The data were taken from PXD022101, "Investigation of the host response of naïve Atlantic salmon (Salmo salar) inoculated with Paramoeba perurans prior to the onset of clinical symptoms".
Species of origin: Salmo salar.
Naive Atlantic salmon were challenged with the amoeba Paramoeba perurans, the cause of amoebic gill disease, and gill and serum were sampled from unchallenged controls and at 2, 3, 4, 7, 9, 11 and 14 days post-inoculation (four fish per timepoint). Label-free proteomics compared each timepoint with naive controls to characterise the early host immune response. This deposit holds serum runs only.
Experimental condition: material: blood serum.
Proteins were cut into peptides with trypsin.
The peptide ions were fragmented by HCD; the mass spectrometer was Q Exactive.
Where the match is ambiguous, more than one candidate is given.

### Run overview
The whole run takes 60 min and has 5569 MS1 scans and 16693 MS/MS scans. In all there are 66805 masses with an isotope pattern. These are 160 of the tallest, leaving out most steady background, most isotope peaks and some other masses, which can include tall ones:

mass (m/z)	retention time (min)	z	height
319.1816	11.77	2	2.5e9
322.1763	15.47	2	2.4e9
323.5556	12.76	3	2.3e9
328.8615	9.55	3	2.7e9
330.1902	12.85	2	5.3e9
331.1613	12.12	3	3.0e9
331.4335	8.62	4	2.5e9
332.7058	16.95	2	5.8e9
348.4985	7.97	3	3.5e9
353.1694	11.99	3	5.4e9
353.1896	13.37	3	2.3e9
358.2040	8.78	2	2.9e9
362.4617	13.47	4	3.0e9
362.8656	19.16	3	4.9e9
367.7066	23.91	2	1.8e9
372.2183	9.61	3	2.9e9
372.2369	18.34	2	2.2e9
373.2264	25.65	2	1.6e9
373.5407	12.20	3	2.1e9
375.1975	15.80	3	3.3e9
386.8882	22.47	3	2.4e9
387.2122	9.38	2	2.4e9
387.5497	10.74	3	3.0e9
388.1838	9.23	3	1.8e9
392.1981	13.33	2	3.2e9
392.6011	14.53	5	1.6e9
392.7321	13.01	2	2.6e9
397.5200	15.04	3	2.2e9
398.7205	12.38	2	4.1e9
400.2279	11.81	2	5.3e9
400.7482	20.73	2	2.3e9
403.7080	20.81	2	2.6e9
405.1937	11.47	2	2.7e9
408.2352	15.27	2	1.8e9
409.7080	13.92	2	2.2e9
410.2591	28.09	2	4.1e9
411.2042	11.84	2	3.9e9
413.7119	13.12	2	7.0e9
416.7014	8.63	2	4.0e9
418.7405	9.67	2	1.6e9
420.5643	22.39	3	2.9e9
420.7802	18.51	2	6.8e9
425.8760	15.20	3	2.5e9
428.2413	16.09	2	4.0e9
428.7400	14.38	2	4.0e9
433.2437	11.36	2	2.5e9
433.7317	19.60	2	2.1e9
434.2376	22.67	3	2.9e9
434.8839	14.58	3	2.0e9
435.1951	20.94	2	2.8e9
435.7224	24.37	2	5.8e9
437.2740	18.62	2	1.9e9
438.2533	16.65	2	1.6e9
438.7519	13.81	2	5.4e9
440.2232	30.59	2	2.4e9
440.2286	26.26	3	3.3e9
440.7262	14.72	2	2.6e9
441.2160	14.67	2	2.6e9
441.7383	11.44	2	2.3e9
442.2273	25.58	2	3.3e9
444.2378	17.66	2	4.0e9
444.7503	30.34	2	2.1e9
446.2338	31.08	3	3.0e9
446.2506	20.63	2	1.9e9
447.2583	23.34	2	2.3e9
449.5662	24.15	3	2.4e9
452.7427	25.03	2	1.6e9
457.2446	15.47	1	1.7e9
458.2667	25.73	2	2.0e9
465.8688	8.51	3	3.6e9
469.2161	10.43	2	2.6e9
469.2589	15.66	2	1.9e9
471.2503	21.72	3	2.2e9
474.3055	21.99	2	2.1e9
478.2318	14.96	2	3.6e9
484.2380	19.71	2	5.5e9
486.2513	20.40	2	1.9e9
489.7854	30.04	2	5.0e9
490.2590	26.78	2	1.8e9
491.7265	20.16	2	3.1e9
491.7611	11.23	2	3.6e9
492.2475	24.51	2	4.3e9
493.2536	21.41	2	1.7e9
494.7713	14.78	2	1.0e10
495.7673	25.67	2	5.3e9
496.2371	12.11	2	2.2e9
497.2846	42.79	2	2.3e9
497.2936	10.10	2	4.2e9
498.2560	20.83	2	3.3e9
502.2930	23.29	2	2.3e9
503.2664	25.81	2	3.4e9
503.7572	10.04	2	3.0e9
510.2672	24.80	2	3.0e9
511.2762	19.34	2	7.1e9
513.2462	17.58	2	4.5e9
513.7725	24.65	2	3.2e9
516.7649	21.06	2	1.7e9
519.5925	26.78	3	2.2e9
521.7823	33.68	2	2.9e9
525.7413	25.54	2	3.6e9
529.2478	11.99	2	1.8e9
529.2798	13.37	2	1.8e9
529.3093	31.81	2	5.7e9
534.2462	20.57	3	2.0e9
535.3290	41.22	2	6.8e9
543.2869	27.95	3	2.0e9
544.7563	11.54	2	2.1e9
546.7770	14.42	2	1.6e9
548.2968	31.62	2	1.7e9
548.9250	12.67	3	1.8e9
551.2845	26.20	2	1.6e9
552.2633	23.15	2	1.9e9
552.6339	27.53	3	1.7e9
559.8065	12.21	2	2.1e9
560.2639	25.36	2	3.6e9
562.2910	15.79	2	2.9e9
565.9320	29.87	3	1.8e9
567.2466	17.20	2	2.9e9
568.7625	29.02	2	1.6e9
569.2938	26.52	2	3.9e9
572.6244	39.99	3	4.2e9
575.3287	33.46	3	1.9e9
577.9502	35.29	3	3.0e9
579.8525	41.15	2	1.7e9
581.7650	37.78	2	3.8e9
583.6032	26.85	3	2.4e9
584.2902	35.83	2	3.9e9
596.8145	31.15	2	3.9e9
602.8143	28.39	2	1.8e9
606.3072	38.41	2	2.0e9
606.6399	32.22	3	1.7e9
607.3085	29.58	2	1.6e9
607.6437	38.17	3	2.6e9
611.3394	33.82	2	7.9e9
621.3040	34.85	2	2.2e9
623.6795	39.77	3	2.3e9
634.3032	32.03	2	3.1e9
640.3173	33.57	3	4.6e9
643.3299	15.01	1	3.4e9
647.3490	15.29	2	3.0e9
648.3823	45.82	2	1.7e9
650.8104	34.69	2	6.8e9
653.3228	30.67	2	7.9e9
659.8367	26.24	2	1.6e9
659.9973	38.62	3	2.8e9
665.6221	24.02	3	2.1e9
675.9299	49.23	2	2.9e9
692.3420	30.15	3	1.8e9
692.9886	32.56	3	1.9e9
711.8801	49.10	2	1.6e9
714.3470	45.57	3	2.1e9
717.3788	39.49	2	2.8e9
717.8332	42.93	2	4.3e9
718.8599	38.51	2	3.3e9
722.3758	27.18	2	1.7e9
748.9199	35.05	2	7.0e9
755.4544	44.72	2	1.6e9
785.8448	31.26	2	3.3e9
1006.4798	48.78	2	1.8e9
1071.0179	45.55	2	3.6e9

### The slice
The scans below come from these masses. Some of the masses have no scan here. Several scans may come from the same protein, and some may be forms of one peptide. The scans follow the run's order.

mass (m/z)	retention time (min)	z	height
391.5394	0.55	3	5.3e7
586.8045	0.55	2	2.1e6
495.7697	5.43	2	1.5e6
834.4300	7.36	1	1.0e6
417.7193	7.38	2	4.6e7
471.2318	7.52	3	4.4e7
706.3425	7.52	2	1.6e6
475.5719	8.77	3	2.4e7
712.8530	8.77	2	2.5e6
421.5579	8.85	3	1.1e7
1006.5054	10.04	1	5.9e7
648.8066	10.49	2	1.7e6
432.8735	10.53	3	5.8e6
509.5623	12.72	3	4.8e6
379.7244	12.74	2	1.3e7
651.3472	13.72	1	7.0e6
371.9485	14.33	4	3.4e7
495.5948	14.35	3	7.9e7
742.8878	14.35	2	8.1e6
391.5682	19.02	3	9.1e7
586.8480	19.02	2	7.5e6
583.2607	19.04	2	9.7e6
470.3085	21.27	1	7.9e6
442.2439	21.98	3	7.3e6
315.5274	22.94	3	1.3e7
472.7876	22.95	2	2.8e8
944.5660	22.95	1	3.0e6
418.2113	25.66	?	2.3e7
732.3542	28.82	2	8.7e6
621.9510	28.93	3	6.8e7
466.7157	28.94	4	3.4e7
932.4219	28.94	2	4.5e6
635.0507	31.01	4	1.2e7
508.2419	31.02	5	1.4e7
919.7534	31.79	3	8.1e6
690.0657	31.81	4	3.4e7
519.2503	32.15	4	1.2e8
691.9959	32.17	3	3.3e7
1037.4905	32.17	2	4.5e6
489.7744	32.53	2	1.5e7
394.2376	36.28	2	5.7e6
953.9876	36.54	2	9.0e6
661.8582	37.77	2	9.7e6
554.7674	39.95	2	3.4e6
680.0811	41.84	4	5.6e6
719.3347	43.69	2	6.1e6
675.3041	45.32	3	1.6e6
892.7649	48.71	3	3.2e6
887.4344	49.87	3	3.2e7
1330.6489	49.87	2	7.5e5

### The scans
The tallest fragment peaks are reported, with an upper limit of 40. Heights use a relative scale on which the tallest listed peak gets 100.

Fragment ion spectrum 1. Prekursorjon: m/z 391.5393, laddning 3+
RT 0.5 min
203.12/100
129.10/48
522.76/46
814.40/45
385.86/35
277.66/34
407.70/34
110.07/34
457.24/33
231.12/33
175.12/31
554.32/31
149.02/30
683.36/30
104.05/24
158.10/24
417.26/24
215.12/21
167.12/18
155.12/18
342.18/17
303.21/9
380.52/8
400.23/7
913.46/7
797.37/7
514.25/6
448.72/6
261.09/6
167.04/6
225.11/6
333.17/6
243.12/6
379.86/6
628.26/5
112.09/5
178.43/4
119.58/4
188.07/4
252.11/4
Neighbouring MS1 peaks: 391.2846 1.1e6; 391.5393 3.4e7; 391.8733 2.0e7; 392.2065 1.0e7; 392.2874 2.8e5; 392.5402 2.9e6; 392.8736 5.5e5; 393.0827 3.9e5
Interpreted peaks:
ion	m/z
y_1 +R	175.12
y_2 +K	303.21
y_3 +N	417.26
y_4 +H	554.32
y_4^2	277.66
y_5 +E	683.36
y_5^2	342.18
y_6 +M	814.40
y_6^2	407.70
y_7 +V	913.46
y_7^2	457.24
y_8^2 +M	522.76
y_3-NH3	400.23
y_6-NH3	797.37
y_7-NH3^2	448.72
y_8-NH3^2	514.25
b_2-NH3	243.12
p-NH3^3	385.86
int. MV-CO	203.12
int. MV	231.12
int. HN	252.11
int. ME	261.09
M immonium	104.05
H immonium	110.07
R-NH3 immonium	112.09
Possible sequences:
  KMVMEHNKR (confidence 0.99)

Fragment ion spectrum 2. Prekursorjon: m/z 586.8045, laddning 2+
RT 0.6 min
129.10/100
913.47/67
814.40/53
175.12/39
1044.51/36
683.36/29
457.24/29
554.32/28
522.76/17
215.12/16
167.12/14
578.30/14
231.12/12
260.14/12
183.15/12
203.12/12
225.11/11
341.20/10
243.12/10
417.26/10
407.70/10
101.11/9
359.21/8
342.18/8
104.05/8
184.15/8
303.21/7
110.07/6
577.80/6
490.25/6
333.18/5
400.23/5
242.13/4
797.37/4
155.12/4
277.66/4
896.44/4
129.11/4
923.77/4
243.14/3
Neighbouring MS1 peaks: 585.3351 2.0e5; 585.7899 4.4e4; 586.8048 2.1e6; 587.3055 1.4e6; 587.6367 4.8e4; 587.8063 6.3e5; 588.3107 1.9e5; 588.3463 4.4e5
Same neutral mass as scan 1, at another charge and at about the same time. The peaks in common include scan 1's y_4^2, y_5, y_5^2, y_6, y_6^2, y_7, y_7^2 and y_8^2.
Interpreted peaks:
ion	m/z
y_1 +R	175.12
y_2 +K	303.21
y_3 +N	417.26
y_4 +H	554.32
y_4^2	277.66
y_5 +E	683.36
y_5^2	342.18
y_6 +M	814.40
y_6^2	407.70
y_7 +V	913.47
y_7^2	457.24
y_8 +M	1044.51
y_8^2	522.76
b_2 +KM	260.14
b_3 +V	359.21
b_4 +M	490.25
y_3-NH3	400.23
y_5-H2O^2	333.18
y_6-NH3	797.37
y_7-NH3	896.44
b_2-H2O	242.13
b_2-NH3	243.12
b_3-H2O	341.20
a_1	101.11
p-H2O^2	577.80
p-NH3^2	578.30
int. MV-CO	203.12
int. MV	231.12
int. NK	243.14
M immonium	104.05
H immonium	110.07
R immonium	129.11
Possible sequences:
  KMVMEHNKR (confidence 0.99)

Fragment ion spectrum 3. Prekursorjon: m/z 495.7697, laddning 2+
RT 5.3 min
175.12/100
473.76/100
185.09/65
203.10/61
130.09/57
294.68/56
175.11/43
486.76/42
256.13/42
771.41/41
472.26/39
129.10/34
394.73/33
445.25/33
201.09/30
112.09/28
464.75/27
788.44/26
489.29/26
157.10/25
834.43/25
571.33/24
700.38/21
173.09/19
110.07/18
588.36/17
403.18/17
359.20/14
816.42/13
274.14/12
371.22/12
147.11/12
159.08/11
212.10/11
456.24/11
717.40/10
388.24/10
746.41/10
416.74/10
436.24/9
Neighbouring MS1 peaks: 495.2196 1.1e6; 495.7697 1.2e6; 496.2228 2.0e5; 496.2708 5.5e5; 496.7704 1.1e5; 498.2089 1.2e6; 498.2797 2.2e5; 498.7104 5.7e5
Interpreted peaks:
ion	m/z
y_1 +R	175.12
y_3 +GR	388.24
y_4 +T	489.29
y_5 +V	588.36
y_5^2	294.68
y_6 +E	717.40
y_6^2	359.20
y_7 +A	788.44
y_7^2	394.73
y_8^2 +T	445.25
b_2 +TT	203.10
b_3 +A	274.14
b_4 +E	403.18
b_8	816.42
y_3-NH3	371.22
y_4-NH3	472.26
y_5-NH3	571.33
y_6-NH3	700.38
y_7-NH3	771.41
y_8-H2O^2	436.24
b_2-H2O	185.09
b_3-H2O	256.13
a_2	175.11
p-H2O^2	486.76
int. TG	159.08
int. TA	173.09
int. AE	201.09
R-NH3 immonium	112.09
Possible sequences:
  TTAEVTGRR (confidence 0.99)

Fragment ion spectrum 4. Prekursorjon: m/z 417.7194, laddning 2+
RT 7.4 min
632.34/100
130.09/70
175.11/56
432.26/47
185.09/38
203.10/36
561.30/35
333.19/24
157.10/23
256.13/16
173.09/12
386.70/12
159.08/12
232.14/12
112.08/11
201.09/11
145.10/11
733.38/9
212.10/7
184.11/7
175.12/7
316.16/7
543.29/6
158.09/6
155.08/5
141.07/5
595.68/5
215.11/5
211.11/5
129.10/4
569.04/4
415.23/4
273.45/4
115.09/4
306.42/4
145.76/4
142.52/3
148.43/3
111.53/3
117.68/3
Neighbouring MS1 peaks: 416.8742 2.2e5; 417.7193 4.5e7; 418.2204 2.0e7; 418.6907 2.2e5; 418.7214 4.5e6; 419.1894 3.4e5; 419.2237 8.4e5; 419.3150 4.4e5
Compared with scan 3, this peptide measures about 156.10 Da lighter. Shared peaks include that scan's b_2 and y_1. Shifted by that mass: that scan's y_3 to 232.14 (y_2 here), y_4 to 333.19 (y_3 here), y_5 to 432.26 (y_4 here), y_6 to 561.30 (y_5 here), y_7 to 632.34 (y_6 here).
Interpreted peaks:
ion	m/z
y_1 +R	175.12
y_2 +G	232.14
y_3 +T	333.19
y_4 +V	432.26
y_5 +E	561.30
y_6 +A	632.34
y_7 +T	733.38
b_2 +TT	203.10
y_1-NH3	158.09
y_2-NH3	215.11
y_3-NH3	316.16
y_4-NH3	415.23
y_5-H2O	543.29
b_2-H2O	185.09
b_3-H2O	256.13
a_2	175.11
int. TG-H2O	141.07
int. TA-CO	145.10
int. TA-H2O	155.08
int. TG	159.08
int. TA	173.09
int. AE	201.09
Possible sequences:
  TTAEVTGR (confidence 0.99)

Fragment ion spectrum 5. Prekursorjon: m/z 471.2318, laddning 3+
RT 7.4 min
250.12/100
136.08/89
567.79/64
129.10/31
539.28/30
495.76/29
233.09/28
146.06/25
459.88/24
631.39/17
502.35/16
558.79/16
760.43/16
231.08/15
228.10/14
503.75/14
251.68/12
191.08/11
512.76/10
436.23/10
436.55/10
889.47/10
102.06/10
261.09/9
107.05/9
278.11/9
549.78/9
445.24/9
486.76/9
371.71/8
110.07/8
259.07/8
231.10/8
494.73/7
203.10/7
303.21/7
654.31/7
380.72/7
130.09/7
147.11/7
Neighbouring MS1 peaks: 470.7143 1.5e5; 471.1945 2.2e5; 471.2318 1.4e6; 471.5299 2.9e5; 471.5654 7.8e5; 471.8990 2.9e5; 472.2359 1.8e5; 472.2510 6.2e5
Interpreted peaks:
ion	m/z
y_1 +K	147.11
y_2 +R	303.21
y_4 +AK	502.35
y_4^2	251.68
y_5 +E	631.39
y_6 +E	760.43
y_6^2	380.72
y_7 +E	889.47
y_7^2	445.24
y_8^2 +T	495.76
y_9^2 +S	539.28
y_10^2 +G	567.79
b_2 +NY	278.11
y_1-H2O	129.10
y_1-NH3	130.09
y_6-H2O^2	371.71
y_7-H2O^2	436.23
y_8-H2O^2	486.76
y_10-H2O^2	558.79
b_2-NH3	261.09
a_2	250.12
int. TE-CO	203.10
int. TE	231.10
E immonium	102.06
Y immonium	136.08
Possible sequences:
  NYGSTEEEAKRK (confidence 0.99)

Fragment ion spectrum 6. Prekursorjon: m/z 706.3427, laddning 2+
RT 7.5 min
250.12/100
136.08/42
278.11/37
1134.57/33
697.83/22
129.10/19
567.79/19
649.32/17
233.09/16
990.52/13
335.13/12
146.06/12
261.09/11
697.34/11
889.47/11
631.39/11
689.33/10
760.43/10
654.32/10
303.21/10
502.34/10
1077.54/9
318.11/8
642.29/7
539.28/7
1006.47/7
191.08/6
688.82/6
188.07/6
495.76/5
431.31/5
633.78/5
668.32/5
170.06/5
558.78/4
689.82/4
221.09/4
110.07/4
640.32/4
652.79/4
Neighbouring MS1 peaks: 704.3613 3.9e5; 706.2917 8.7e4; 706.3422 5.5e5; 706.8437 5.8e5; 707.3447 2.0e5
Same neutral mass as scan 5, at another charge and at about the same time. The peaks in common include that scan's y_2, y_4, y_5, y_6, y_7, y_8^2, y_9^2 and y_10^2.
Interpreted peaks:
ion	m/z
y_2 +RK	303.21
y_3 +K	431.31
y_4 +A	502.34
y_5 +E	631.39
y_6 +E	760.43
y_7 +E	889.47
y_8 +T	990.52
y_8^2	495.76
y_9^2 +S	539.28
y_10 +G	1134.57
y_10^2	567.79
y_11^2 +Y	649.32
b_2 +NY	278.11
b_3 +G	335.13
y_1-H2O	129.10
y_10-H2O^2	558.78
y_11-H2O^2	640.32
b_2-NH3	261.09
b_3-NH3	318.11
a_2	250.12
p-H2O^2	697.34
p-NH3^2	697.83
int. YG	221.09
Y immonium	136.08
Possible sequences:
  NYGSTEEEAKRK (confidence 0.99)

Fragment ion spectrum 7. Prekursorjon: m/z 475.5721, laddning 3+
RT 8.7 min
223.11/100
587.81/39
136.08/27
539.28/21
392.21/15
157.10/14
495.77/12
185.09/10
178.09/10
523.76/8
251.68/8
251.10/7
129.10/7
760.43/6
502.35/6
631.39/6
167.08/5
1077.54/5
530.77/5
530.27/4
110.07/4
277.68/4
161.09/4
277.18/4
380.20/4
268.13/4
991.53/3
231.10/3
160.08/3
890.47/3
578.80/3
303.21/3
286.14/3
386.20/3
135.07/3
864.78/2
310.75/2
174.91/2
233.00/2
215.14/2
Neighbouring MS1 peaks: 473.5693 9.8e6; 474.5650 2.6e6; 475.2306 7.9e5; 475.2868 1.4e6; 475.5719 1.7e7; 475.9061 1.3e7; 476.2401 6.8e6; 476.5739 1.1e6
Interpreted peaks:
ion	m/z
y_2 +RK	303.21
y_4 +AK	502.35
y_4^2	251.68
y_5 +E	631.39
y_6 +E	760.43
y_8^2 +TE	495.77
y_9^2 +S	539.28
y_10^2 +P	587.81
y_10^3	392.21
b_2 +SY	251.10
y_1-H2O	129.10
y_9-H2O^2	530.27
y_9-NH3^2	530.77
y_10-H2O^2	578.80
a_2	223.11
int. PS-CO	157.10
int. PS-H2O	167.08
int. PS	185.09
int. TE	231.10
int. PST-H2O	268.13
int. PST	286.14
Y immonium	136.08
Possible sequences:
  SYPSTEEEAKRK (confidence 0.99)

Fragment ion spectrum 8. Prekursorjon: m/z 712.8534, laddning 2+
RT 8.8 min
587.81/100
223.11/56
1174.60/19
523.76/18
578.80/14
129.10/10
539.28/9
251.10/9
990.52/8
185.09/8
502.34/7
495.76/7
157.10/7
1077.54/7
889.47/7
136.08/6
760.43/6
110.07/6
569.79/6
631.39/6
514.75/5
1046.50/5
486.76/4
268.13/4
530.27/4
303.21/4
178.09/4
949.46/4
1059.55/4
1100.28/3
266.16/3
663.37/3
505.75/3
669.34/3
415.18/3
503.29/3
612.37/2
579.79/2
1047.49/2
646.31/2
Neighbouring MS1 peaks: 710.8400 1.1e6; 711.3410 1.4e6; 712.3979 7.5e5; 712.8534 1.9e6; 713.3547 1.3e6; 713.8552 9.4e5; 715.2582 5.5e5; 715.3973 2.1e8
Same neutral mass as scan 7, in a different charge state and at about the same time. The peaks in common include scan 7's b_2, y_2, y_4, y_5, y_6, y_8^2, y_9^2 and y_10^2.
Interpreted peaks:
ion	m/z
y_2 +RK	303.21
y_4 +AK	502.34
y_5 +E	631.39
y_6 +E	760.43
y_7 +E	889.47
y_8 +T	990.52
y_8^2	495.76
y_9 +S	1077.54
y_9^2	539.28
y_10 +P	1174.60
y_10^2	587.81
y_11^2 +Y	669.34
b_2 +SY	251.10
y_1-H2O	129.10
y_8-H2O^2	486.76
y_9-H2O	1059.55
y_9-H2O^2	530.27
y_10-H2O^2	578.80
a_2	223.11
int. PS-CO	157.10
int. PS	185.09
int. PSTE	415.18
Y immonium	136.08
Possible sequences:
  SYPSTEEEAKRK (confidence 0.99)

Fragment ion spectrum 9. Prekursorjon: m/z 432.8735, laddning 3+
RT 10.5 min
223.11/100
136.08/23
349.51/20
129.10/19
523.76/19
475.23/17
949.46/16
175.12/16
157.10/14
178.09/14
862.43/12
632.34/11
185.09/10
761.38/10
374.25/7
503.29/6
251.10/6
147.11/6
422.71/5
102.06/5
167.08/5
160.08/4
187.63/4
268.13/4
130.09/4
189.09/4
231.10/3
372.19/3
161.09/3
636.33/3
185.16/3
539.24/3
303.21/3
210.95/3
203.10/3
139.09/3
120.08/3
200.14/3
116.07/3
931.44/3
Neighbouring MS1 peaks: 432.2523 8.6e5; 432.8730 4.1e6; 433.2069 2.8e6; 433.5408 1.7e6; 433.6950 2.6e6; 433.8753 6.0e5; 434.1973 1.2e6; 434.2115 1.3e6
Relative to scan 8, the neutral mass is about 128.09 Da lighter. Recurring here: that scan's b_2. Moved by the same mass: that scan's y_2 to 175.12 (y_1 here), y_4 to 374.25 (y_3 here), y_5 to 503.29 (y_4 here), y_6 to 632.34 (y_5 here), y_7 to 761.38 (y_6 here).
Interpreted peaks:
ion	m/z
y_1 +R	175.12
y_2 +K	303.21
y_3 +A	374.25
y_3^2	187.63
y_4 +E	503.29
y_5 +E	632.34
y_6 +E	761.38
y_7 +T	862.43
y_8 +S	949.46
y_8^2	475.23
y_9^2 +P	523.76
y_9^3	349.51
b_2 +SY	251.10
y_6-H2O^2	372.19
y_7-H2O^2	422.71
a_2	223.11
int. PS-CO	157.10
int. ST-CO	161.09
int. PS-H2O	167.08
int. PS	185.09
int. ST	189.09
int. AK	200.14
int. TE-CO	203.10
int. TE	231.10
E immonium	102.06
Y immonium	136.08
Possible sequences:
  SYPSTEEEAKR (confidence 0.99)

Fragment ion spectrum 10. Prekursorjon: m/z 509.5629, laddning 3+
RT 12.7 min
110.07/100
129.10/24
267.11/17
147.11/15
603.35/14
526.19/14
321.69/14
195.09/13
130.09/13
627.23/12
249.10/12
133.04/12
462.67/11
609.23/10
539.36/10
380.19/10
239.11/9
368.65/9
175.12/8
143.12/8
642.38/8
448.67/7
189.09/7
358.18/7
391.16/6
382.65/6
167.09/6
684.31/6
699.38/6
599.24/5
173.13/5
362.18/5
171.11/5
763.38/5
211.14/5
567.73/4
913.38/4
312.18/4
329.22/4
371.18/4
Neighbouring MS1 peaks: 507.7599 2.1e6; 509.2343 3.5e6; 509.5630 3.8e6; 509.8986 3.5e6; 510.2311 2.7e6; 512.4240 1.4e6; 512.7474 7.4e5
Interpreted peaks:
ion	m/z
y_1 +K	147.11
y_5	603.35
y_6 +C[Carbamidomethyl]	763.38
b_2 +HG	195.09
b_5 +ESD	526.19
b_6 +T	627.23
b_7^2 +H	382.65
b_8^2 +C[Carbamidomethyl]	462.67
b_10^2 +PL	567.73
y_1-H2O	129.10
y_1-NH3	130.09
y_3-CH4SO	329.22
y_5-CH4SO	539.36
y_6-CH4SO	699.38
b_6-H2O	609.23
a_2	167.09
a_6	599.24
int. PL	211.14
int. TH	239.11
int. PLM[Oxidation]	358.18
H immonium	110.07
C(cam) immonium	133.04
Possible sequences:
  HGESDTHC[Carbamidomethyl]PLM[Oxidation]VK (confidence 0.99)

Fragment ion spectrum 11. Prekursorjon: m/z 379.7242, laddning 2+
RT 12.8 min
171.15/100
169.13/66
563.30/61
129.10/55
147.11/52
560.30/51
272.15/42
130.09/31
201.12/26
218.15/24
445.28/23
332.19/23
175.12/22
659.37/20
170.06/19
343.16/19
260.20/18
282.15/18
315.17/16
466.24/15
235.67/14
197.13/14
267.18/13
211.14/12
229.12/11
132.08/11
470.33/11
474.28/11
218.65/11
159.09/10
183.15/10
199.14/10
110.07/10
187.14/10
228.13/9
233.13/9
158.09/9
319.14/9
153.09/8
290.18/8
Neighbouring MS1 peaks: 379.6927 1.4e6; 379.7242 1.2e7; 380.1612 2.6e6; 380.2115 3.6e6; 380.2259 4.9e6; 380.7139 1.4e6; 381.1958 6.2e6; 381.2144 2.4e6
Interpreted peaks:
ion	m/z
y_1 +K	147.11
y_2 +A	218.15
y_3 +N	332.19
y_4 +I	445.28
y_5 +D	560.30
y_6 +V	659.37
b_2 +VV	199.14
y_1-H2O	129.10
y_1-NH3	130.09
y_2-NH3	201.12
y_3-NH3	315.17
a_2	171.15
int. IN	228.13
int. DI	229.12
int. DIN	343.16
Possible sequences:
  VVDINAK (confidence 0.99)

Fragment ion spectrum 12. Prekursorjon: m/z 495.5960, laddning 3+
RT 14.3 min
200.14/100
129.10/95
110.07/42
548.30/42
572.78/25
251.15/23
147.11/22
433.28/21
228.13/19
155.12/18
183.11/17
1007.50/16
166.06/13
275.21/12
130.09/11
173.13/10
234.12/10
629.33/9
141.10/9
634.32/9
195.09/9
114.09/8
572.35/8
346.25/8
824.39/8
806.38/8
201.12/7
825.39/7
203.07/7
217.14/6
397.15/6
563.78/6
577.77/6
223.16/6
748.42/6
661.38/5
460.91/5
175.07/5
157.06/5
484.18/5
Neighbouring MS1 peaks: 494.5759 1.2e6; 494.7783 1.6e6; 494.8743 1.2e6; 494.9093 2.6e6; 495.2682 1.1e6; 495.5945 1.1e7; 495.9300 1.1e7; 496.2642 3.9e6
Interpreted peaks:
ion	m/z
y_1 +K	147.11
y_2 +K	275.21
y_3 +A	346.25
y_4 +S	433.28
y_4^2	217.14
y_5 +D	548.30
y_6 +L	661.38
y_7 +S	748.42
y_10 +GSD	1007.50
y_11^2 +H	572.78
y_12^2 +I	629.33
b_2 +NI	228.13
b_8	824.39
y_1-H2O	129.10
y_1-NH3	130.09
y_11-H2O^2	563.78
b_8-H2O	806.38
a_2	200.14
int. SL-CO	173.13
int. SD-CO	175.07
int. SL-H2O	183.11
int. HG	195.09
int. SL	201.12
int. SD	203.07
int. IH-CO	223.16
int. IH	251.15
int. HGSD	397.15
H immonium	110.07
Possible sequences:
  NIIHGSDSLDSAKK (confidence 0.99)

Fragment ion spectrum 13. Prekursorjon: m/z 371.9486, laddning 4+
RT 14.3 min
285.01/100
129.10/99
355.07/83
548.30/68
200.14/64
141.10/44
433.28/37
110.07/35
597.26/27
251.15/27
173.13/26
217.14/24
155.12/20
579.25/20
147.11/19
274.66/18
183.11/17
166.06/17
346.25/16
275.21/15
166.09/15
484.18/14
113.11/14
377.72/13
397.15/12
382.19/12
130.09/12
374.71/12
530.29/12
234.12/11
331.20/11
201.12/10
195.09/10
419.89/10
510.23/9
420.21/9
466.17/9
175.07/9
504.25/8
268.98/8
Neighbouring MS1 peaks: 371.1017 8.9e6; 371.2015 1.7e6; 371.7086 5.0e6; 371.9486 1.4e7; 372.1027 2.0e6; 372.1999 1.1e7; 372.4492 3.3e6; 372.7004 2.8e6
The same neutral mass as scan 12, at another charge and at about the same time. The peaks in common include that scan's y_1, y_2, y_3, y_4, y_4^2 and y_5.
Interpreted peaks:
ion	m/z
y_1 +K	147.11
y_2 +K	275.21
y_3 +A	346.25
y_4 +S	433.28
y_4^2	217.14
y_5 +D	548.30
y_5^2	274.66
y_6^2 +L	331.20
y_7^2 +S	374.71
y_10^2 +GSD	504.25
y_11^3 +H	382.19
y_12^3 +I	419.89
y_1-H2O	129.10
y_1-NH3	130.09
y_5-H2O	530.29
a_2	200.14
int. HGSD	397.15
H immonium	110.07
Possible sequences:
  NIIHGSDSLDSAKK (confidence 0.99)

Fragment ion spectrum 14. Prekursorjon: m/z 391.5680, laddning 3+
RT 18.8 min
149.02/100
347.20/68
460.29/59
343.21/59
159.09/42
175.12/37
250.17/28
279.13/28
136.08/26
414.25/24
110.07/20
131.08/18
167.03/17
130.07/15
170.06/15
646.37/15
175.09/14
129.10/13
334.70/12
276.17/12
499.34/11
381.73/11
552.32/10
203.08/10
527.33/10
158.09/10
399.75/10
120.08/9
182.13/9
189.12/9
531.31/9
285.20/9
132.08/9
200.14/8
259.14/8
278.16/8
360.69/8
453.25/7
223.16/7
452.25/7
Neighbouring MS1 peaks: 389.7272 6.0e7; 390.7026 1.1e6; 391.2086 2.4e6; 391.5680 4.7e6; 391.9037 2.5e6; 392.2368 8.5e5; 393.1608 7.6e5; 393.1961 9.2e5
Interpreted peaks:
ion	m/z
y_1 +R	175.12
y_2 +T	276.17
y_3 +A	347.20
y_4 +L	460.29
y_5 +W	646.37
b_2 +RK	285.20
b_3 +E	414.25
b_4 +I	527.33
y_1-NH3	158.09
y_2-NH3	259.14
a_4	499.34
W immonium	159.09
Possible sequences:
  RKEIWLATR (confidence 0.99)

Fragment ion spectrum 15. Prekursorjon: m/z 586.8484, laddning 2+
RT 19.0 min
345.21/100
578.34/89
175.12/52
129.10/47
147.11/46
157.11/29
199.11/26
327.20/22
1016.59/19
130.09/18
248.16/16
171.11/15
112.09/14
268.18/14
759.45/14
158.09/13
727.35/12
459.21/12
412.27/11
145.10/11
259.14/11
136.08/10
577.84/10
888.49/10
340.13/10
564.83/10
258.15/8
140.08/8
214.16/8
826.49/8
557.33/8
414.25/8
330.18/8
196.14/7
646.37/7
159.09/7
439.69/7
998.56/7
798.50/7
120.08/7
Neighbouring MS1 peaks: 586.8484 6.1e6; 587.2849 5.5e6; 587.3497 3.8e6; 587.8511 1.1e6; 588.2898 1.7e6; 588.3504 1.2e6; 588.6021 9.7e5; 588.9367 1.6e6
The same neutral mass as scan 14, at another charge and at about the same time. Recurring here: scan 14's b_3, y_1 and y_5.
Interpreted peaks:
ion	m/z
y_1 +R	175.12
y_5	646.37
y_6 +I	759.45
y_7 +E	888.49
y_8 +K	1016.59
b_3 +RKE	414.25
b_6 +IWL	826.49
b_8 +AT	998.56
y_1-H2O	157.11
y_1-NH3	158.09
y_2-NH3	259.14
y_3-NH3	330.18
b_2-NH3	268.18
a_6	798.50
p-H2O^2	577.84
p-NH3^2	578.34
R-NH3 immonium	112.09
W immonium	159.09
Possible sequences:
  RKEIWLATR (confidence 0.99)

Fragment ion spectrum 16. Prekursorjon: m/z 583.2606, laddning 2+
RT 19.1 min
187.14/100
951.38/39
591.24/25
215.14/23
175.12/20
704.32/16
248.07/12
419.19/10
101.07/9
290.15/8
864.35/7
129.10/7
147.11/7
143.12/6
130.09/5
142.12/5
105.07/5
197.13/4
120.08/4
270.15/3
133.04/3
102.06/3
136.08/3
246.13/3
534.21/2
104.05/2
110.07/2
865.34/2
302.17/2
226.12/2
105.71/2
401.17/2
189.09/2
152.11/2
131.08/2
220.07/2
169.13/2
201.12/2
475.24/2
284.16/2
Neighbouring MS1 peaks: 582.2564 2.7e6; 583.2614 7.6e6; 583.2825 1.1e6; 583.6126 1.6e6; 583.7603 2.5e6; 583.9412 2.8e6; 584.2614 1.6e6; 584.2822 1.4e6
Interpreted peaks:
ion	m/z
y_1 +R	175.12
y_2 +D	290.15
y_3 +E	419.19
y_4 +D	534.21
y_5 +G	591.24
y_6 +L	704.32
y_7 +C[Carbamidomethyl]	864.35
y_8 +S	951.38
b_2 +TL	215.14
b_3 +S	302.17
b_2-H2O	197.13
b_3-H2O	284.16
a_2	187.14
int. LS	201.12
int. SC[Carbamidomethyl]-CO	220.07
int. SC[Carbamidomethyl]	248.07
E immonium	102.06
C(cam) immonium	133.04
Possible sequences:
  TLSC[Carbamidomethyl]LGDEDR (confidence 0.99)

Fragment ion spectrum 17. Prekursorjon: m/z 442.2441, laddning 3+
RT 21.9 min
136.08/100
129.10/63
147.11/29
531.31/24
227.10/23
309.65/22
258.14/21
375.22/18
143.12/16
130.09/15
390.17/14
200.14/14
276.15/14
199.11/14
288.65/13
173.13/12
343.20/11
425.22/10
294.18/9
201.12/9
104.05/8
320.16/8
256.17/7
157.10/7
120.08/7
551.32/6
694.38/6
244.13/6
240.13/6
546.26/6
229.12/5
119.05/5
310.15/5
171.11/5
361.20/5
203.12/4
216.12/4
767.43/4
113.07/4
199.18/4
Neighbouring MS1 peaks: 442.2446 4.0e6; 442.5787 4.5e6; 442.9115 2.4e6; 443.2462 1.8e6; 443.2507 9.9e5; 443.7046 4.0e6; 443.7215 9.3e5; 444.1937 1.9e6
Interpreted peaks:
ion	m/z
y_1 +K	147.11
y_2 +E	276.15
y_3 +V	375.22
y_5 +GV	531.31
y_6 +Y	694.38
y_1-H2O	129.10
y_1-NH3	130.09
y_2-H2O	258.14
int. GV	157.10
int. PE-CO	199.11
int. VE-CO	201.12
int. PE	227.10
int. VE	229.12
int. GVV	256.17
int. YGV	320.16
int. PEY	390.17
Y immonium	136.08
Possible sequences:
  LKPEYYGVVEK (confidence 0.99)

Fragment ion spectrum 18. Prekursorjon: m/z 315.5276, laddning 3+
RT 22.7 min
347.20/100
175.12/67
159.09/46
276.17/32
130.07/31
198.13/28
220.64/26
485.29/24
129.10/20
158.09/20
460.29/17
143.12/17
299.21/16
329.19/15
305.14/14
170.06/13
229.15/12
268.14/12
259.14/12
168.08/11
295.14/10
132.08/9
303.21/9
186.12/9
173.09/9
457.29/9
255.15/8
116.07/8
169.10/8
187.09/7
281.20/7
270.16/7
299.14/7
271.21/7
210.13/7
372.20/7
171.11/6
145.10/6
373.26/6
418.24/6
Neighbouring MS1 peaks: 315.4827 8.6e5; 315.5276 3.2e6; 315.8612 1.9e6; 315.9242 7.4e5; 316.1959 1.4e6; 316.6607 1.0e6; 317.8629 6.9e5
Interpreted peaks:
ion	m/z
y_1 +R	175.12
y_2 +T	276.17
y_3 +A	347.20
y_4 +L	460.29
b_2 +KG	186.12
b_3 +I	299.21
b_4 +W	485.29
y_1-NH3	158.09
y_2-NH3	259.14
y_3-H2O	329.19
b_2-NH3	169.10
b_3-H2O	281.20
a_3	271.21
a_4	457.29
int. GI-CO	143.12
int. AT-CO	145.10
int. GI	171.11
int. AT	173.09
W immonium	159.09
Possible sequences:
  KGIWLATR (confidence 0.99)

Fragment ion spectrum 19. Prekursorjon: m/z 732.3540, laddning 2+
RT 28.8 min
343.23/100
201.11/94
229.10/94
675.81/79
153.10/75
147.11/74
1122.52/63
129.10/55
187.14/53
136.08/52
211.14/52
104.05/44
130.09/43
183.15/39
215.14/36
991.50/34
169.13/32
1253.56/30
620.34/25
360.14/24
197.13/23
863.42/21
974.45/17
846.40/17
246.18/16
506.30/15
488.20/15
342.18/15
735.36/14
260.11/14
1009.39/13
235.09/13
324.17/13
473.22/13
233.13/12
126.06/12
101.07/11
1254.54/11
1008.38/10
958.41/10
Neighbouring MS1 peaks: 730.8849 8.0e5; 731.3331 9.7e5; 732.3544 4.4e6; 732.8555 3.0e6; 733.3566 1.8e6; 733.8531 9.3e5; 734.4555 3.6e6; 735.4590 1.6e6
Interpreted peaks:
ion	m/z
y_1 +K	147.11
y_2 +V	246.18
y_3 +P	343.23
y_4 +Y	506.30
y_5 +N	620.34
y_6 +D	735.36
y_7 +Q	863.42
y_9 +MQ	1122.52
y_10 +M	1253.56
y_11^2 +P	675.81
b_2 +IP	211.14
b_3 +M	342.18
b_4 +M	473.22
b_8	958.41
y_1-H2O	129.10
y_1-NH3	130.09
y_7-NH3	846.40
y_8-NH3	974.45
b_3-H2O	324.17
a_2	183.15
int. PV-CO	169.13
int. PV	197.13
int. PM-CO	201.11
int. PM	229.10
int. MQ	260.11
int. PMM	360.14
int. PMMQ	488.20
Q immonium	101.07
M immonium	104.05
Y immonium	136.08
Possible sequences:
  IPMMQQDNYPVK (confidence 0.99)

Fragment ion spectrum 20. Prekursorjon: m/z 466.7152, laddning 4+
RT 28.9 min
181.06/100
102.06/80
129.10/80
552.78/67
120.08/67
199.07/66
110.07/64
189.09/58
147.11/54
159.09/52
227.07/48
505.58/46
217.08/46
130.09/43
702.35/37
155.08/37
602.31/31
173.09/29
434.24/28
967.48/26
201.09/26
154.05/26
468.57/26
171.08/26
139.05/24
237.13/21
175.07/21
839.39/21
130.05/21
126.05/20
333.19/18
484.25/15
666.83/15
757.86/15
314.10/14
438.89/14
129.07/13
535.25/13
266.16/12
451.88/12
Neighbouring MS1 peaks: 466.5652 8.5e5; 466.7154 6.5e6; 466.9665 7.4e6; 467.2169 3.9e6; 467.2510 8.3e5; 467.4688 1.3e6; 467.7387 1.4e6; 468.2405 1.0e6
Interpreted peaks:
ion	m/z
y_1 +K	147.11
y_2 +W	333.19
y_3 +T	434.24
y_6 +EFE	839.39
y_7 +K	967.48
y_7^2	484.25
y_8^2 +H	552.78
y_9^2 +V	602.31
y_10^2 +E	666.83
y_11^2 +A	702.35
y_11^3	468.57
y_1-H2O	129.10
y_1-NH3	130.09
y_12-H2O^2	757.86
b_2-H2O	227.07
b_3-H2O	314.10
a_1	102.06
a_2	217.08
int. EA-CO	173.09
int. EA	201.09
int. VH	237.13
int. HK	266.16
H immonium	110.07
F immonium	120.08
W immonium	159.09
Possible sequences:
  EDSEAEVHKEFETWK (confidence 0.99)

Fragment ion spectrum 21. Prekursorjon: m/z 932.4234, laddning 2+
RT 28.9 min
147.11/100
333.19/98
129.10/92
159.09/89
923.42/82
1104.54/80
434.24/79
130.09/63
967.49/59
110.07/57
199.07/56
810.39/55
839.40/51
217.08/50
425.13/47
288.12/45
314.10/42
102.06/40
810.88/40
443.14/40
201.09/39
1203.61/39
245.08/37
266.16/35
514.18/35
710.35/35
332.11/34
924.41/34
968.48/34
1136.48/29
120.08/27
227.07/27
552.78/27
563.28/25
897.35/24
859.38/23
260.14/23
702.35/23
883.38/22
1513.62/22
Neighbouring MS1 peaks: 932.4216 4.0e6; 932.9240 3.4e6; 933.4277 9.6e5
Same neutral mass as scan 20, in a different charge state and at about the same time. Recurring here: scan 20's y_1, y_2, y_3, y_6, y_7, y_8^2 and y_11^2.
Interpreted peaks:
ion	m/z
y_1 +K	147.11
y_2 +W	333.19
y_3 +T	434.24
y_4 +E	563.28
y_5 +F	710.35
y_6 +E	839.40
y_7 +K	967.49
y_8 +H	1104.54
y_8^2	552.78
y_9 +V	1203.61
y_11^2 +AE	702.35
y_13^2 +SE	810.39
b_2 +ED	245.08
b_3 +S	332.11
b_8	897.35
b_14^2	859.38
y_1-H2O	129.10
y_1-NH3	130.09
b_2-H2O	227.07
b_3-H2O	314.10
b_4-H2O	443.14
b_5-H2O	514.18
b_10-H2O	1136.48
b_13-H2O	1513.62
a_1	102.06
a_2	217.08
p-H2O^2	923.42
int. EA	201.09
int. HK	266.16
int. SEA	288.12
H immonium	110.07
F immonium	120.08
W immonium	159.09
Possible sequences:
  EDSEAEVHKEFETWK (confidence 0.99)

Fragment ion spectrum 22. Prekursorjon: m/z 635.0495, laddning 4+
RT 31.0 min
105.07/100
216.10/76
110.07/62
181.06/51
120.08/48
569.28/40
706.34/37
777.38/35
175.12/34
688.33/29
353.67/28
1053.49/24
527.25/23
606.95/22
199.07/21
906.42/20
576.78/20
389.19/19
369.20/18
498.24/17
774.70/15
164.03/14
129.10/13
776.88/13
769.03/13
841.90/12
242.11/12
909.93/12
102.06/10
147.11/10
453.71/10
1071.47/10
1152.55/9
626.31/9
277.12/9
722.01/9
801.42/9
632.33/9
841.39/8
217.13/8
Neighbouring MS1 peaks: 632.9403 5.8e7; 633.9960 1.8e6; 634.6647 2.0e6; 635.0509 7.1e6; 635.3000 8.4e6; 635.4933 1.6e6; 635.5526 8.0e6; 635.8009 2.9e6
Interpreted peaks:
ion	m/z
y_1 +R	175.12
y_3 +GH	369.20
y_4 +E	498.24
y_5 +A	569.28
y_6 +H	706.34
y_6^2	353.67
y_7 +A	777.38
y_7^2	389.19
y_8 +E	906.42
y_8^2	453.71
y_9 +F	1053.49
y_9^2	527.25
y_10 +V	1152.55
y_10^2	576.78
y_11^2 +V	626.31
y_14^2 +TAE	776.88
y_15^2 +E	841.39
y_16^2 +H	909.93
y_16^3	606.95
y_18^3 +PF	688.33
y_19^3 +T	722.01
y_21^3 +GT	774.70
b_2 +SQ	216.10
b_2-NH3	199.07
int. FE	277.12
E immonium	102.06
H immonium	110.07
F immonium	120.08
y_15^2+i	841.90
Possible sequences:
  SQGTTPFHETAEVVFEAHAEGHR (confidence 0.99)

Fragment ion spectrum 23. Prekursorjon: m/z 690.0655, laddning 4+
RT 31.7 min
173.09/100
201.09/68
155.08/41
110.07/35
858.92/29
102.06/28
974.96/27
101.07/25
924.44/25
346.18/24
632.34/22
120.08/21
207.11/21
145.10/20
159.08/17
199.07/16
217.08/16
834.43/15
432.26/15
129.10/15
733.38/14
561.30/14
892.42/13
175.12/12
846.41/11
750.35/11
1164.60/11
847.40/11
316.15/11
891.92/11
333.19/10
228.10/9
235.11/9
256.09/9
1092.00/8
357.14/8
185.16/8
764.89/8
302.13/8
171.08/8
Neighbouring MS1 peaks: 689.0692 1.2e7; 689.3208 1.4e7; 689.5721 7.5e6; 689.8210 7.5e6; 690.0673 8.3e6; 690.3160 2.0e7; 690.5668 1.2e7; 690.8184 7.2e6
Against scan 4, this peptide measures about 1922.81 Da heavier. The peaks in common include that scan's y_1, y_3, y_4, y_5, y_6 and y_7.
Interpreted peaks:
ion	m/z
y_1 +R	175.12
y_3 +TG	333.19
y_4 +V	432.26
y_5 +E	561.30
y_6 +A	632.34
y_7 +T	733.38
y_8 +T	834.43
y_11 +SDK	1164.60
y_14^2 +NHL	764.89
y_16^2 +GM	858.92
y_17^2 +M	924.44
y_18^2 +T	974.96
y_20^2 +SF	1092.00
b_2 +AE	201.09
b_3 +T	302.13
a_2	173.09
int. TG	159.08
int. SE-H2O	199.07
int. SF-CO	207.11
int. SE	217.08
int. SF	235.11
int. LSD	316.15
E immonium	102.06
H immonium	110.07
F immonium	120.08
Possible sequences:
  AETGSESFTMGMNHLSDKTTAEVTGR (confidence 0.99)

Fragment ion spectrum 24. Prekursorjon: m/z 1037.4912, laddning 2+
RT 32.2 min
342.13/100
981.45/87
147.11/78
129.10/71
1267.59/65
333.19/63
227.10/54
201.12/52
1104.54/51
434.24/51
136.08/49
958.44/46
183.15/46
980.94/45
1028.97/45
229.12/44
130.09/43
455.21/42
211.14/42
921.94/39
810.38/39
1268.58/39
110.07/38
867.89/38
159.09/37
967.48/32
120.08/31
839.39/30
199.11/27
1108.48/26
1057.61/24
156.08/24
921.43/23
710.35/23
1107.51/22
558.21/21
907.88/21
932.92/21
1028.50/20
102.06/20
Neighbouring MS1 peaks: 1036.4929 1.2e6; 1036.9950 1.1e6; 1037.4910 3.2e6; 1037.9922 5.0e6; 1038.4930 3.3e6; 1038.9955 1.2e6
Compared with scan 21, the neutral mass is about 210.14 Da heavier. Shared peaks include that scan's y_1, y_2, y_3, y_5, y_6, y_7, y_8 and y_13^2. Shifted by that mass: scan 21's b_2 to 455.21 (b_4 here).
Interpreted peaks:
ion	m/z
y_1 +K	147.11
y_2 +W	333.19
y_3 +T	434.24
y_5 +FE	710.35
y_6 +E	839.39
y_7 +K	967.48
y_8 +H	1104.54
y_13^2	810.38
y_14^2 +D	867.89
y_16^2 +PE	980.94
b_2 +LP	211.14
b_4 +ED	455.21
y_1-H2O	129.10
y_1-NH3	130.09
a_2	183.15
p-NH3^2	1028.97
int. PE-CO	199.11
int. EV-CO	201.12
int. PE	227.10
int. EV	229.12
int. PED	342.13
int. PEDSE	558.21
E immonium	102.06
H immonium	110.07
F immonium	120.08
W immonium	159.09
Possible sequences:
  LPEDSEAEVHKEFETWK (confidence 0.99)

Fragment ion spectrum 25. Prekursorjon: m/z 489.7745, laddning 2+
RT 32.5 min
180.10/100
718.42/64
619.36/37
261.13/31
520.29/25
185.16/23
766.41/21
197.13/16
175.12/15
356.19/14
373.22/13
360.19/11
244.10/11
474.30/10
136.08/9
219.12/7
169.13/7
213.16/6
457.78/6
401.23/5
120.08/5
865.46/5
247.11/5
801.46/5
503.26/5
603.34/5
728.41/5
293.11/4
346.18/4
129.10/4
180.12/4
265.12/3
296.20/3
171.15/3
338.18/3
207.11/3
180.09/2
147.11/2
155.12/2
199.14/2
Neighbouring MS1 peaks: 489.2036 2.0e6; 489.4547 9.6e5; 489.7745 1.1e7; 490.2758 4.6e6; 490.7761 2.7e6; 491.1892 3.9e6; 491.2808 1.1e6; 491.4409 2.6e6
Interpreted peaks:
ion	m/z
y_1 +R	175.12
y_3 +PT	373.22
y_4 +F	520.29
y_5 +V	619.36
y_6 +V	718.42
y_7 +M[Oxidation]	865.46
b_2 +LM[Oxidation]	261.13
b_3 +V	360.19
y_3-NH3	356.19
y_4-NH3	503.26
y_7-CH4SO	801.46
b_2-CH4SO	197.13
b_3-CH4SO	296.20
p-CH4SO^2	457.78
int. VV-CO	171.15
int. VV	199.14
int. M[Oxidation]V-CO	219.12
int. M[Oxidation]V	247.11
int. M[Oxidation]VV	346.18
F immonium	120.08
Possible sequences:
  LM[Oxidation]VVFPTR (confidence 0.99)

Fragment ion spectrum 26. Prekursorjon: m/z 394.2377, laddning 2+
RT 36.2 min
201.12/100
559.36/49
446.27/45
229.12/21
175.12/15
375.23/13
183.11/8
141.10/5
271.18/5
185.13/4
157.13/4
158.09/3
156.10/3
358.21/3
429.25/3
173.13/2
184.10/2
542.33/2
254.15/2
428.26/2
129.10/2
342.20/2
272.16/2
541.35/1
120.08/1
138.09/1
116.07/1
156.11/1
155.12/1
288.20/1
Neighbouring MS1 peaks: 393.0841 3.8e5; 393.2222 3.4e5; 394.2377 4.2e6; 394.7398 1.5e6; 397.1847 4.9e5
Interpreted peaks:
ion	m/z
y_1 +R	175.12
y_2 +L	288.20
y_3 +S	375.23
y_4 +A	446.27
y_5 +L	559.36
b_2 +DL	229.12
b_3 +L	342.20
y_1-NH3	158.09
y_2-NH3	271.18
y_3-NH3	358.21
y_4-H2O	428.26
y_4-NH3	429.25
y_5-H2O	541.35
y_5-NH3	542.33
a_2	201.12
int. LA-CO	157.13
int. LA	185.13
int. LAS-H2O	254.15
int. LAS	272.16
Possible sequences:
  DLLASLR (confidence 0.98)

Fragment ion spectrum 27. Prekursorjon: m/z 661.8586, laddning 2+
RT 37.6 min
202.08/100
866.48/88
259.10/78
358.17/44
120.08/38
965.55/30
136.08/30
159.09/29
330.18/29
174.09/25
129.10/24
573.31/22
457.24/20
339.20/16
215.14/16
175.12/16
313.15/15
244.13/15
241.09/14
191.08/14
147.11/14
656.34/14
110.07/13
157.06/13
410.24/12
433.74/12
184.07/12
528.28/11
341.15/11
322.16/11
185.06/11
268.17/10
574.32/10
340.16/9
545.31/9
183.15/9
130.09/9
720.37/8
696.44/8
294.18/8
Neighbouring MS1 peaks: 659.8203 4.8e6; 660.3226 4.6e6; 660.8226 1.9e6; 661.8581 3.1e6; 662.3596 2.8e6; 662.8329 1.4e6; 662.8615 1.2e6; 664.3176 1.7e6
Interpreted peaks:
ion	m/z
y_1 +K	147.11
y_2 +F	294.18
y_4 +AY	528.28
y_6 +GA	656.34
y_8^2 +PL	433.74
y_9 +V	965.55
b_2 +NS	202.08
b_3 +G	259.10
b_4 +V	358.17
b_5 +V	457.24
b_10	866.48
y_1-H2O	129.10
y_1-NH3	130.09
b_2-H2O	184.07
b_2-NH3	185.06
b_3-H2O	241.09
b_4-H2O	340.16
b_4-NH3	341.15
a_2	174.09
a_4	330.18
int. SGV	244.13
int. PLG	268.17
int. PLGA	339.20
int. PLGAA	410.24
int. PLGAAY	573.31
F immonium	120.08
Y immonium	136.08
Possible sequences:
  NSGVVPLGAAYFK (confidence 0.99)

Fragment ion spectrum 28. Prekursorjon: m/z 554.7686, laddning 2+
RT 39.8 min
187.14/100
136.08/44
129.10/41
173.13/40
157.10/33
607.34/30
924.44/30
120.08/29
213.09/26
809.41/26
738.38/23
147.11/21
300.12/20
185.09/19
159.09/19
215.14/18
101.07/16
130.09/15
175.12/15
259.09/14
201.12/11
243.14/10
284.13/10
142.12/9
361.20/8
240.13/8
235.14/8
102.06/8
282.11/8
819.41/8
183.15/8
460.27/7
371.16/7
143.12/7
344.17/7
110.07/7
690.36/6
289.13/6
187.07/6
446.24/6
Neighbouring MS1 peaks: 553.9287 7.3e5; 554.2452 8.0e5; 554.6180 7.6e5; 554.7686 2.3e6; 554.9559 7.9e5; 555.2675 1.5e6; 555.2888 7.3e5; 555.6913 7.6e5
Interpreted peaks:
ion	m/z
y_1 +R	175.12
y_2 +W	361.20
y_3 +V	460.27
y_4 +F	607.34
y_5 +M	738.38
y_6 +A	809.41
y_7 +D	924.44
b_2 +SP	185.09
b_3 +D	300.12
b_4 +A	371.16
y_2-NH3	344.17
b_3-H2O	282.11
a_2	157.10
int. PDA	284.13
F immonium	120.08
W immonium	159.09
Possible sequences:
  SPDAMFVWR (confidence 0.90)

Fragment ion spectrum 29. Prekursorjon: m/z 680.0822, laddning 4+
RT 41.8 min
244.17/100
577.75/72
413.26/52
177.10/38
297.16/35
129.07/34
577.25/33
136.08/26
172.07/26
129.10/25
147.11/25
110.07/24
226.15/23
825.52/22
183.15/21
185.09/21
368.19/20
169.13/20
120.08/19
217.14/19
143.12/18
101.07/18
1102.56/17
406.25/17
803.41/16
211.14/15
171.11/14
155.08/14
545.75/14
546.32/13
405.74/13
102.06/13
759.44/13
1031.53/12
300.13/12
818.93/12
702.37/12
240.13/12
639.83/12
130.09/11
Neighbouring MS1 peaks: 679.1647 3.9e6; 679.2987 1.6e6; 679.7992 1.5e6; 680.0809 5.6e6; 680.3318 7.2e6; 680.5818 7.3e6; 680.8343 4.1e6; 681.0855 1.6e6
Interpreted peaks:
ion	m/z
y_1 +K	147.11
y_2 +P	244.17
y_6	702.37
y_7 +T	803.41
y_9 +DL	1031.53
y_10 +A	1102.56
y_15^2	818.93
b_2 +AG	129.07
b_4 +NG	300.13
y_1-H2O	129.10
y_1-NH3	130.09
y_2-H2O	226.15
a_2	101.07
E immonium	102.06
H immonium	110.07
Y immonium	136.08
Possible sequences:
  AGNGLE[Carbamidomethyl]SYTMAVNHLADLTTEEVPK (confidence 0.10)
  AGNGLESYTMAVNH[Carbamidomethyl]LADLTTEEVPK (confidence 0.10)
  [Carbamidomethyl]-AGNGLESYTMAVNHLADLTTEEVPK (confidence 0.05)
  AGNGLESYTM[Carbamidomethyl]AVNHLADLTTEEVPK (confidence 0.05)
  none of these (confidence 0.70)
Too few site-determining ions to place the modification firmly.

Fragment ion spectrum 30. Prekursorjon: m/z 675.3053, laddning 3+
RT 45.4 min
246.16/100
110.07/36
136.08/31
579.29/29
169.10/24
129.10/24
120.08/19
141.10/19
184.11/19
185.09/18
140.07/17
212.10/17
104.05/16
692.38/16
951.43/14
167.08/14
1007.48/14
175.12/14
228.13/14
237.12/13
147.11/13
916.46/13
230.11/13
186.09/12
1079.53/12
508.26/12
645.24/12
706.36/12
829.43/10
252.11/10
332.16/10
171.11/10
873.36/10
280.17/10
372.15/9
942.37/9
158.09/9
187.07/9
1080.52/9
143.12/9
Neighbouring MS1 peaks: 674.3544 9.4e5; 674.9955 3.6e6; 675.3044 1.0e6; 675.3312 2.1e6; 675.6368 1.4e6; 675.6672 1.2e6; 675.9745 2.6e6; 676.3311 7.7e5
Interpreted peaks:
ion	m/z
y_1 +K	147.11
y_6	706.36
y_8 +NM	951.43
b_2 +HN	252.11
b_5 +MDF	645.24
b_7 +ID	873.36
y_1-H2O	129.10
b_8-H2O	942.37
M immonium	104.05
H immonium	110.07
F immonium	120.08
Possible sequences:
  HNMDFIDSINMAQSSWK (confidence 0.90)
Likely co-fragmented peptide: QTINADAVMYSHIAFDAR, 3+, precursor 674.99. Ions: y_1 175.12, b_2 230.11, y_2 246.16, y_5 579.29, y_6 692.38, y_7 829.43, y_8 916.46

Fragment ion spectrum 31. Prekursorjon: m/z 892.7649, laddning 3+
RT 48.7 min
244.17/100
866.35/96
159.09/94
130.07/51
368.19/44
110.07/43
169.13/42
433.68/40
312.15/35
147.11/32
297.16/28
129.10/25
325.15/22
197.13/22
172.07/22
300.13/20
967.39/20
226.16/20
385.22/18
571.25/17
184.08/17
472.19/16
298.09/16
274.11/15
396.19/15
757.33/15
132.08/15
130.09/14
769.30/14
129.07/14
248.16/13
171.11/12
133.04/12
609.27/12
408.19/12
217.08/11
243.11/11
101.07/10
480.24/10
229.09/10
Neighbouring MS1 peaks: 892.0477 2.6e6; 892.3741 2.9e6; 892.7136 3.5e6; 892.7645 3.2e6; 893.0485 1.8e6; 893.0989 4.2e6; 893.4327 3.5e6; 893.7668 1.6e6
Interpreted peaks:
ion	m/z
y_1 +K	147.11
y_2 +P	244.17
b_2 +AG	129.07
b_3 +N	243.11
b_4 +G	300.13
y_1-H2O	129.10
y_1-NH3	130.09
y_2-H2O	226.16
b_5-NH3	396.19
a_2	101.07
int. GNG	229.09
H immonium	110.07
Possible sequences:
  AGNGLESYTM[Oxidation]AVNHLADLTTEEVPK (confidence 0.60)
  none of these (confidence 0.40)

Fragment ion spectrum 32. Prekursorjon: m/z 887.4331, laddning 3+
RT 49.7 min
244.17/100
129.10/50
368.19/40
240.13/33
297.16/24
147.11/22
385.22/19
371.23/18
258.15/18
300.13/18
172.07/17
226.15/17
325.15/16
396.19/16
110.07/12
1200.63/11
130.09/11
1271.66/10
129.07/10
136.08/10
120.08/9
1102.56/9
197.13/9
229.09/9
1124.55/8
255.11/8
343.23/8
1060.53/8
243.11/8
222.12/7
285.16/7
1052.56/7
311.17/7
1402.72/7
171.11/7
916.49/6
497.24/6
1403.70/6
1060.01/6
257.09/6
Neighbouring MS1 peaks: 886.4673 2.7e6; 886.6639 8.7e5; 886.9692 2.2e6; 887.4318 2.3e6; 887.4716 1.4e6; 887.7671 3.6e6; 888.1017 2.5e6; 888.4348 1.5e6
Interpreted peaks:
ion	m/z
y_1 +K	147.11
y_2 +P	244.17
y_3 +V	343.23
y_8	916.49
y_10 +AD	1102.56
y_19^2	1060.01
y_20^2 +E	1124.55
b_2 +AG	129.07
b_3 +N	243.11
b_4 +G	300.13
y_1-H2O	129.10
y_1-NH3	130.09
y_2-H2O	226.15
b_5-NH3	396.19
int. GNG	229.09
H immonium	110.07
Y immonium	136.08
Possible sequences:
  AGNGLESYTMAVNHLADLTTEEVPK (confidence 0.90)

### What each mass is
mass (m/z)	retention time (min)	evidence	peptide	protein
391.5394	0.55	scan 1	KMVMEHNKR	salarin
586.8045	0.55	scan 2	KMVMEHNKR	salarin
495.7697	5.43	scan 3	TTAEVTGRR	salarin
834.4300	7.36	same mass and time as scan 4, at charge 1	TTAEVTGR	salarin
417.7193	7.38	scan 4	TTAEVTGR	salarin
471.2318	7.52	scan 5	NYGSTEEEAKRK	salarin
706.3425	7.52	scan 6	NYGSTEEEAKRK	salarin
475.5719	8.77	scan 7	SYPSTEEEAKRK	salarin
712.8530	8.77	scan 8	SYPSTEEEAKRK	salarin
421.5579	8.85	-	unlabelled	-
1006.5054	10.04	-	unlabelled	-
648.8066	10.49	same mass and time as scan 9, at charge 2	SYPSTEEEAKR	salarin
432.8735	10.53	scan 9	SYPSTEEEAKR	salarin
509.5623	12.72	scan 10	HGESDTHC[Carbamidomethyl]PLM[Oxidation]VK	ttr
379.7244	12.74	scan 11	VVDINAK	Urokinase plasminogen activator surface receptor isoform X2 (A0A1S3N9A4)
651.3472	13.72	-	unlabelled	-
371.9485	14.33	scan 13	NIIHGSDSLDSAKK	nme1
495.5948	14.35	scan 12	NIIHGSDSLDSAKK	nme1
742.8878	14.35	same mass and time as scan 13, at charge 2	NIIHGSDSLDSAKK	nme1
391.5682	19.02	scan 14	RKEIWLATR	salarin
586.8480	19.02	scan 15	RKEIWLATR	salarin
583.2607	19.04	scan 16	TLSC[Carbamidomethyl]LGDEDR	Urokinase plasminogen activator surface receptor isoform X2 (A0A1S3N9A4)
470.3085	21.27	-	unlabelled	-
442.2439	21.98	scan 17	LKPEYYGVVEK	Pigment epithelium-derived factor (A0A1S3RKU6)
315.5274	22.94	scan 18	KGIWLATR	salarin
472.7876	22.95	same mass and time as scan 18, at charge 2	KGIWLATR	salarin
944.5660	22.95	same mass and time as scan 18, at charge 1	KGIWLATR	salarin
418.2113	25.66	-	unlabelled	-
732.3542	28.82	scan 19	IPMMQQDNYPVK	Pigment epithelium-derived factor (A0A1S3RKU6)
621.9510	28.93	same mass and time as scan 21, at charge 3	EDSEAEVHKEFETWK	salarin
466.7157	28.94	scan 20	EDSEAEVHKEFETWK	salarin
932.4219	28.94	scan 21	EDSEAEVHKEFETWK	salarin
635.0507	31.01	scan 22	SQGTTPFHETAEVVFEAHAEGHR	ttr
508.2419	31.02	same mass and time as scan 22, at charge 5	SQGTTPFHETAEVVFEAHAEGHR	ttr
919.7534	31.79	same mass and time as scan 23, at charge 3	AETGSESFTMGMNHLSDKTTAEVTGR	salarin
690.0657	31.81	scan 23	AETGSESFTMGMNHLSDKTTAEVTGR	salarin
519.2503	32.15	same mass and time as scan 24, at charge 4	LPEDSEAEVHKEFETWK	salarin
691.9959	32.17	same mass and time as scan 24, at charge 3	LPEDSEAEVHKEFETWK	salarin
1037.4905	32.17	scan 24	LPEDSEAEVHKEFETWK	salarin
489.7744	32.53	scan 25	LM[Oxidation]VVFPTR	salarin
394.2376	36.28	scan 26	DLLASLR	Pigment epithelium-derived factor (A0A1S3RKU6)
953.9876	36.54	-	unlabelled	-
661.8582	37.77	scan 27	NSGVVPLGAAYFK	Pigment epithelium-derived factor (A0A1S3RKU6)
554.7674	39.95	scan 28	SPDAMFVWR	Macrophage-capping protein (A0A1S3LWQ4)
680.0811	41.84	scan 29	AGNGLE[Carbamidomethyl]SYTMAVNHLADLTTEEVPK (only a guess)	salarin, if the peptide is right
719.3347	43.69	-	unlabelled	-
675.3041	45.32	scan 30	HNMDFIDSINMAQSSWK	Dipeptidyl peptidase 1 (A0A1S3T2F5)
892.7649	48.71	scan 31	AGNGLESYTM[Oxidation]AVNHLADLTTEEVPK (uncertain)	salarin, if the peptide is right
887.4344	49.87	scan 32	AGNGLESYTMAVNHLADLTTEEVPK	salarin
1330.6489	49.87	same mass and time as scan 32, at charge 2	AGNGLESYTMAVNHLADLTTEEVPK	salarin

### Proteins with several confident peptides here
- Scans 1, 2, 3, 4, 5, 6, 7, 8, 9, 14, 15, 18, 20, 21, 23, 24, 25 and 32: 13 peptides of Cystein proteinase inhibitor protein salarin (salarin, Q70SU8). These scans cover residues 22-38, 44-55, 72-96, 133-141, 178-185, 207-225, 235-261 and 303-311 of its 342 residues. Scans 29 and 31 may belong here too.
- Scans 10 and 22: 2 peptides of Transthyretin (ttr, A0A1S3KJI0). These scans cover residues 25-37 and 103-125 of its 149 residues.
- Scans 11 and 16: 2 peptides of Urokinase plasminogen activator surface receptor isoform X2 (LOC106578012, A0A1S3N9A4). These scans cover residues 82-88 and 149-158 of its 228 residues.
- Scans 17, 19, 26 and 27: 4 peptides of Pigment epithelium-derived factor (LOC106603571, A0A1S3RKU6). These scans cover residues 177-183, 203-213, 255-267 and 293-304 of its 467 residues.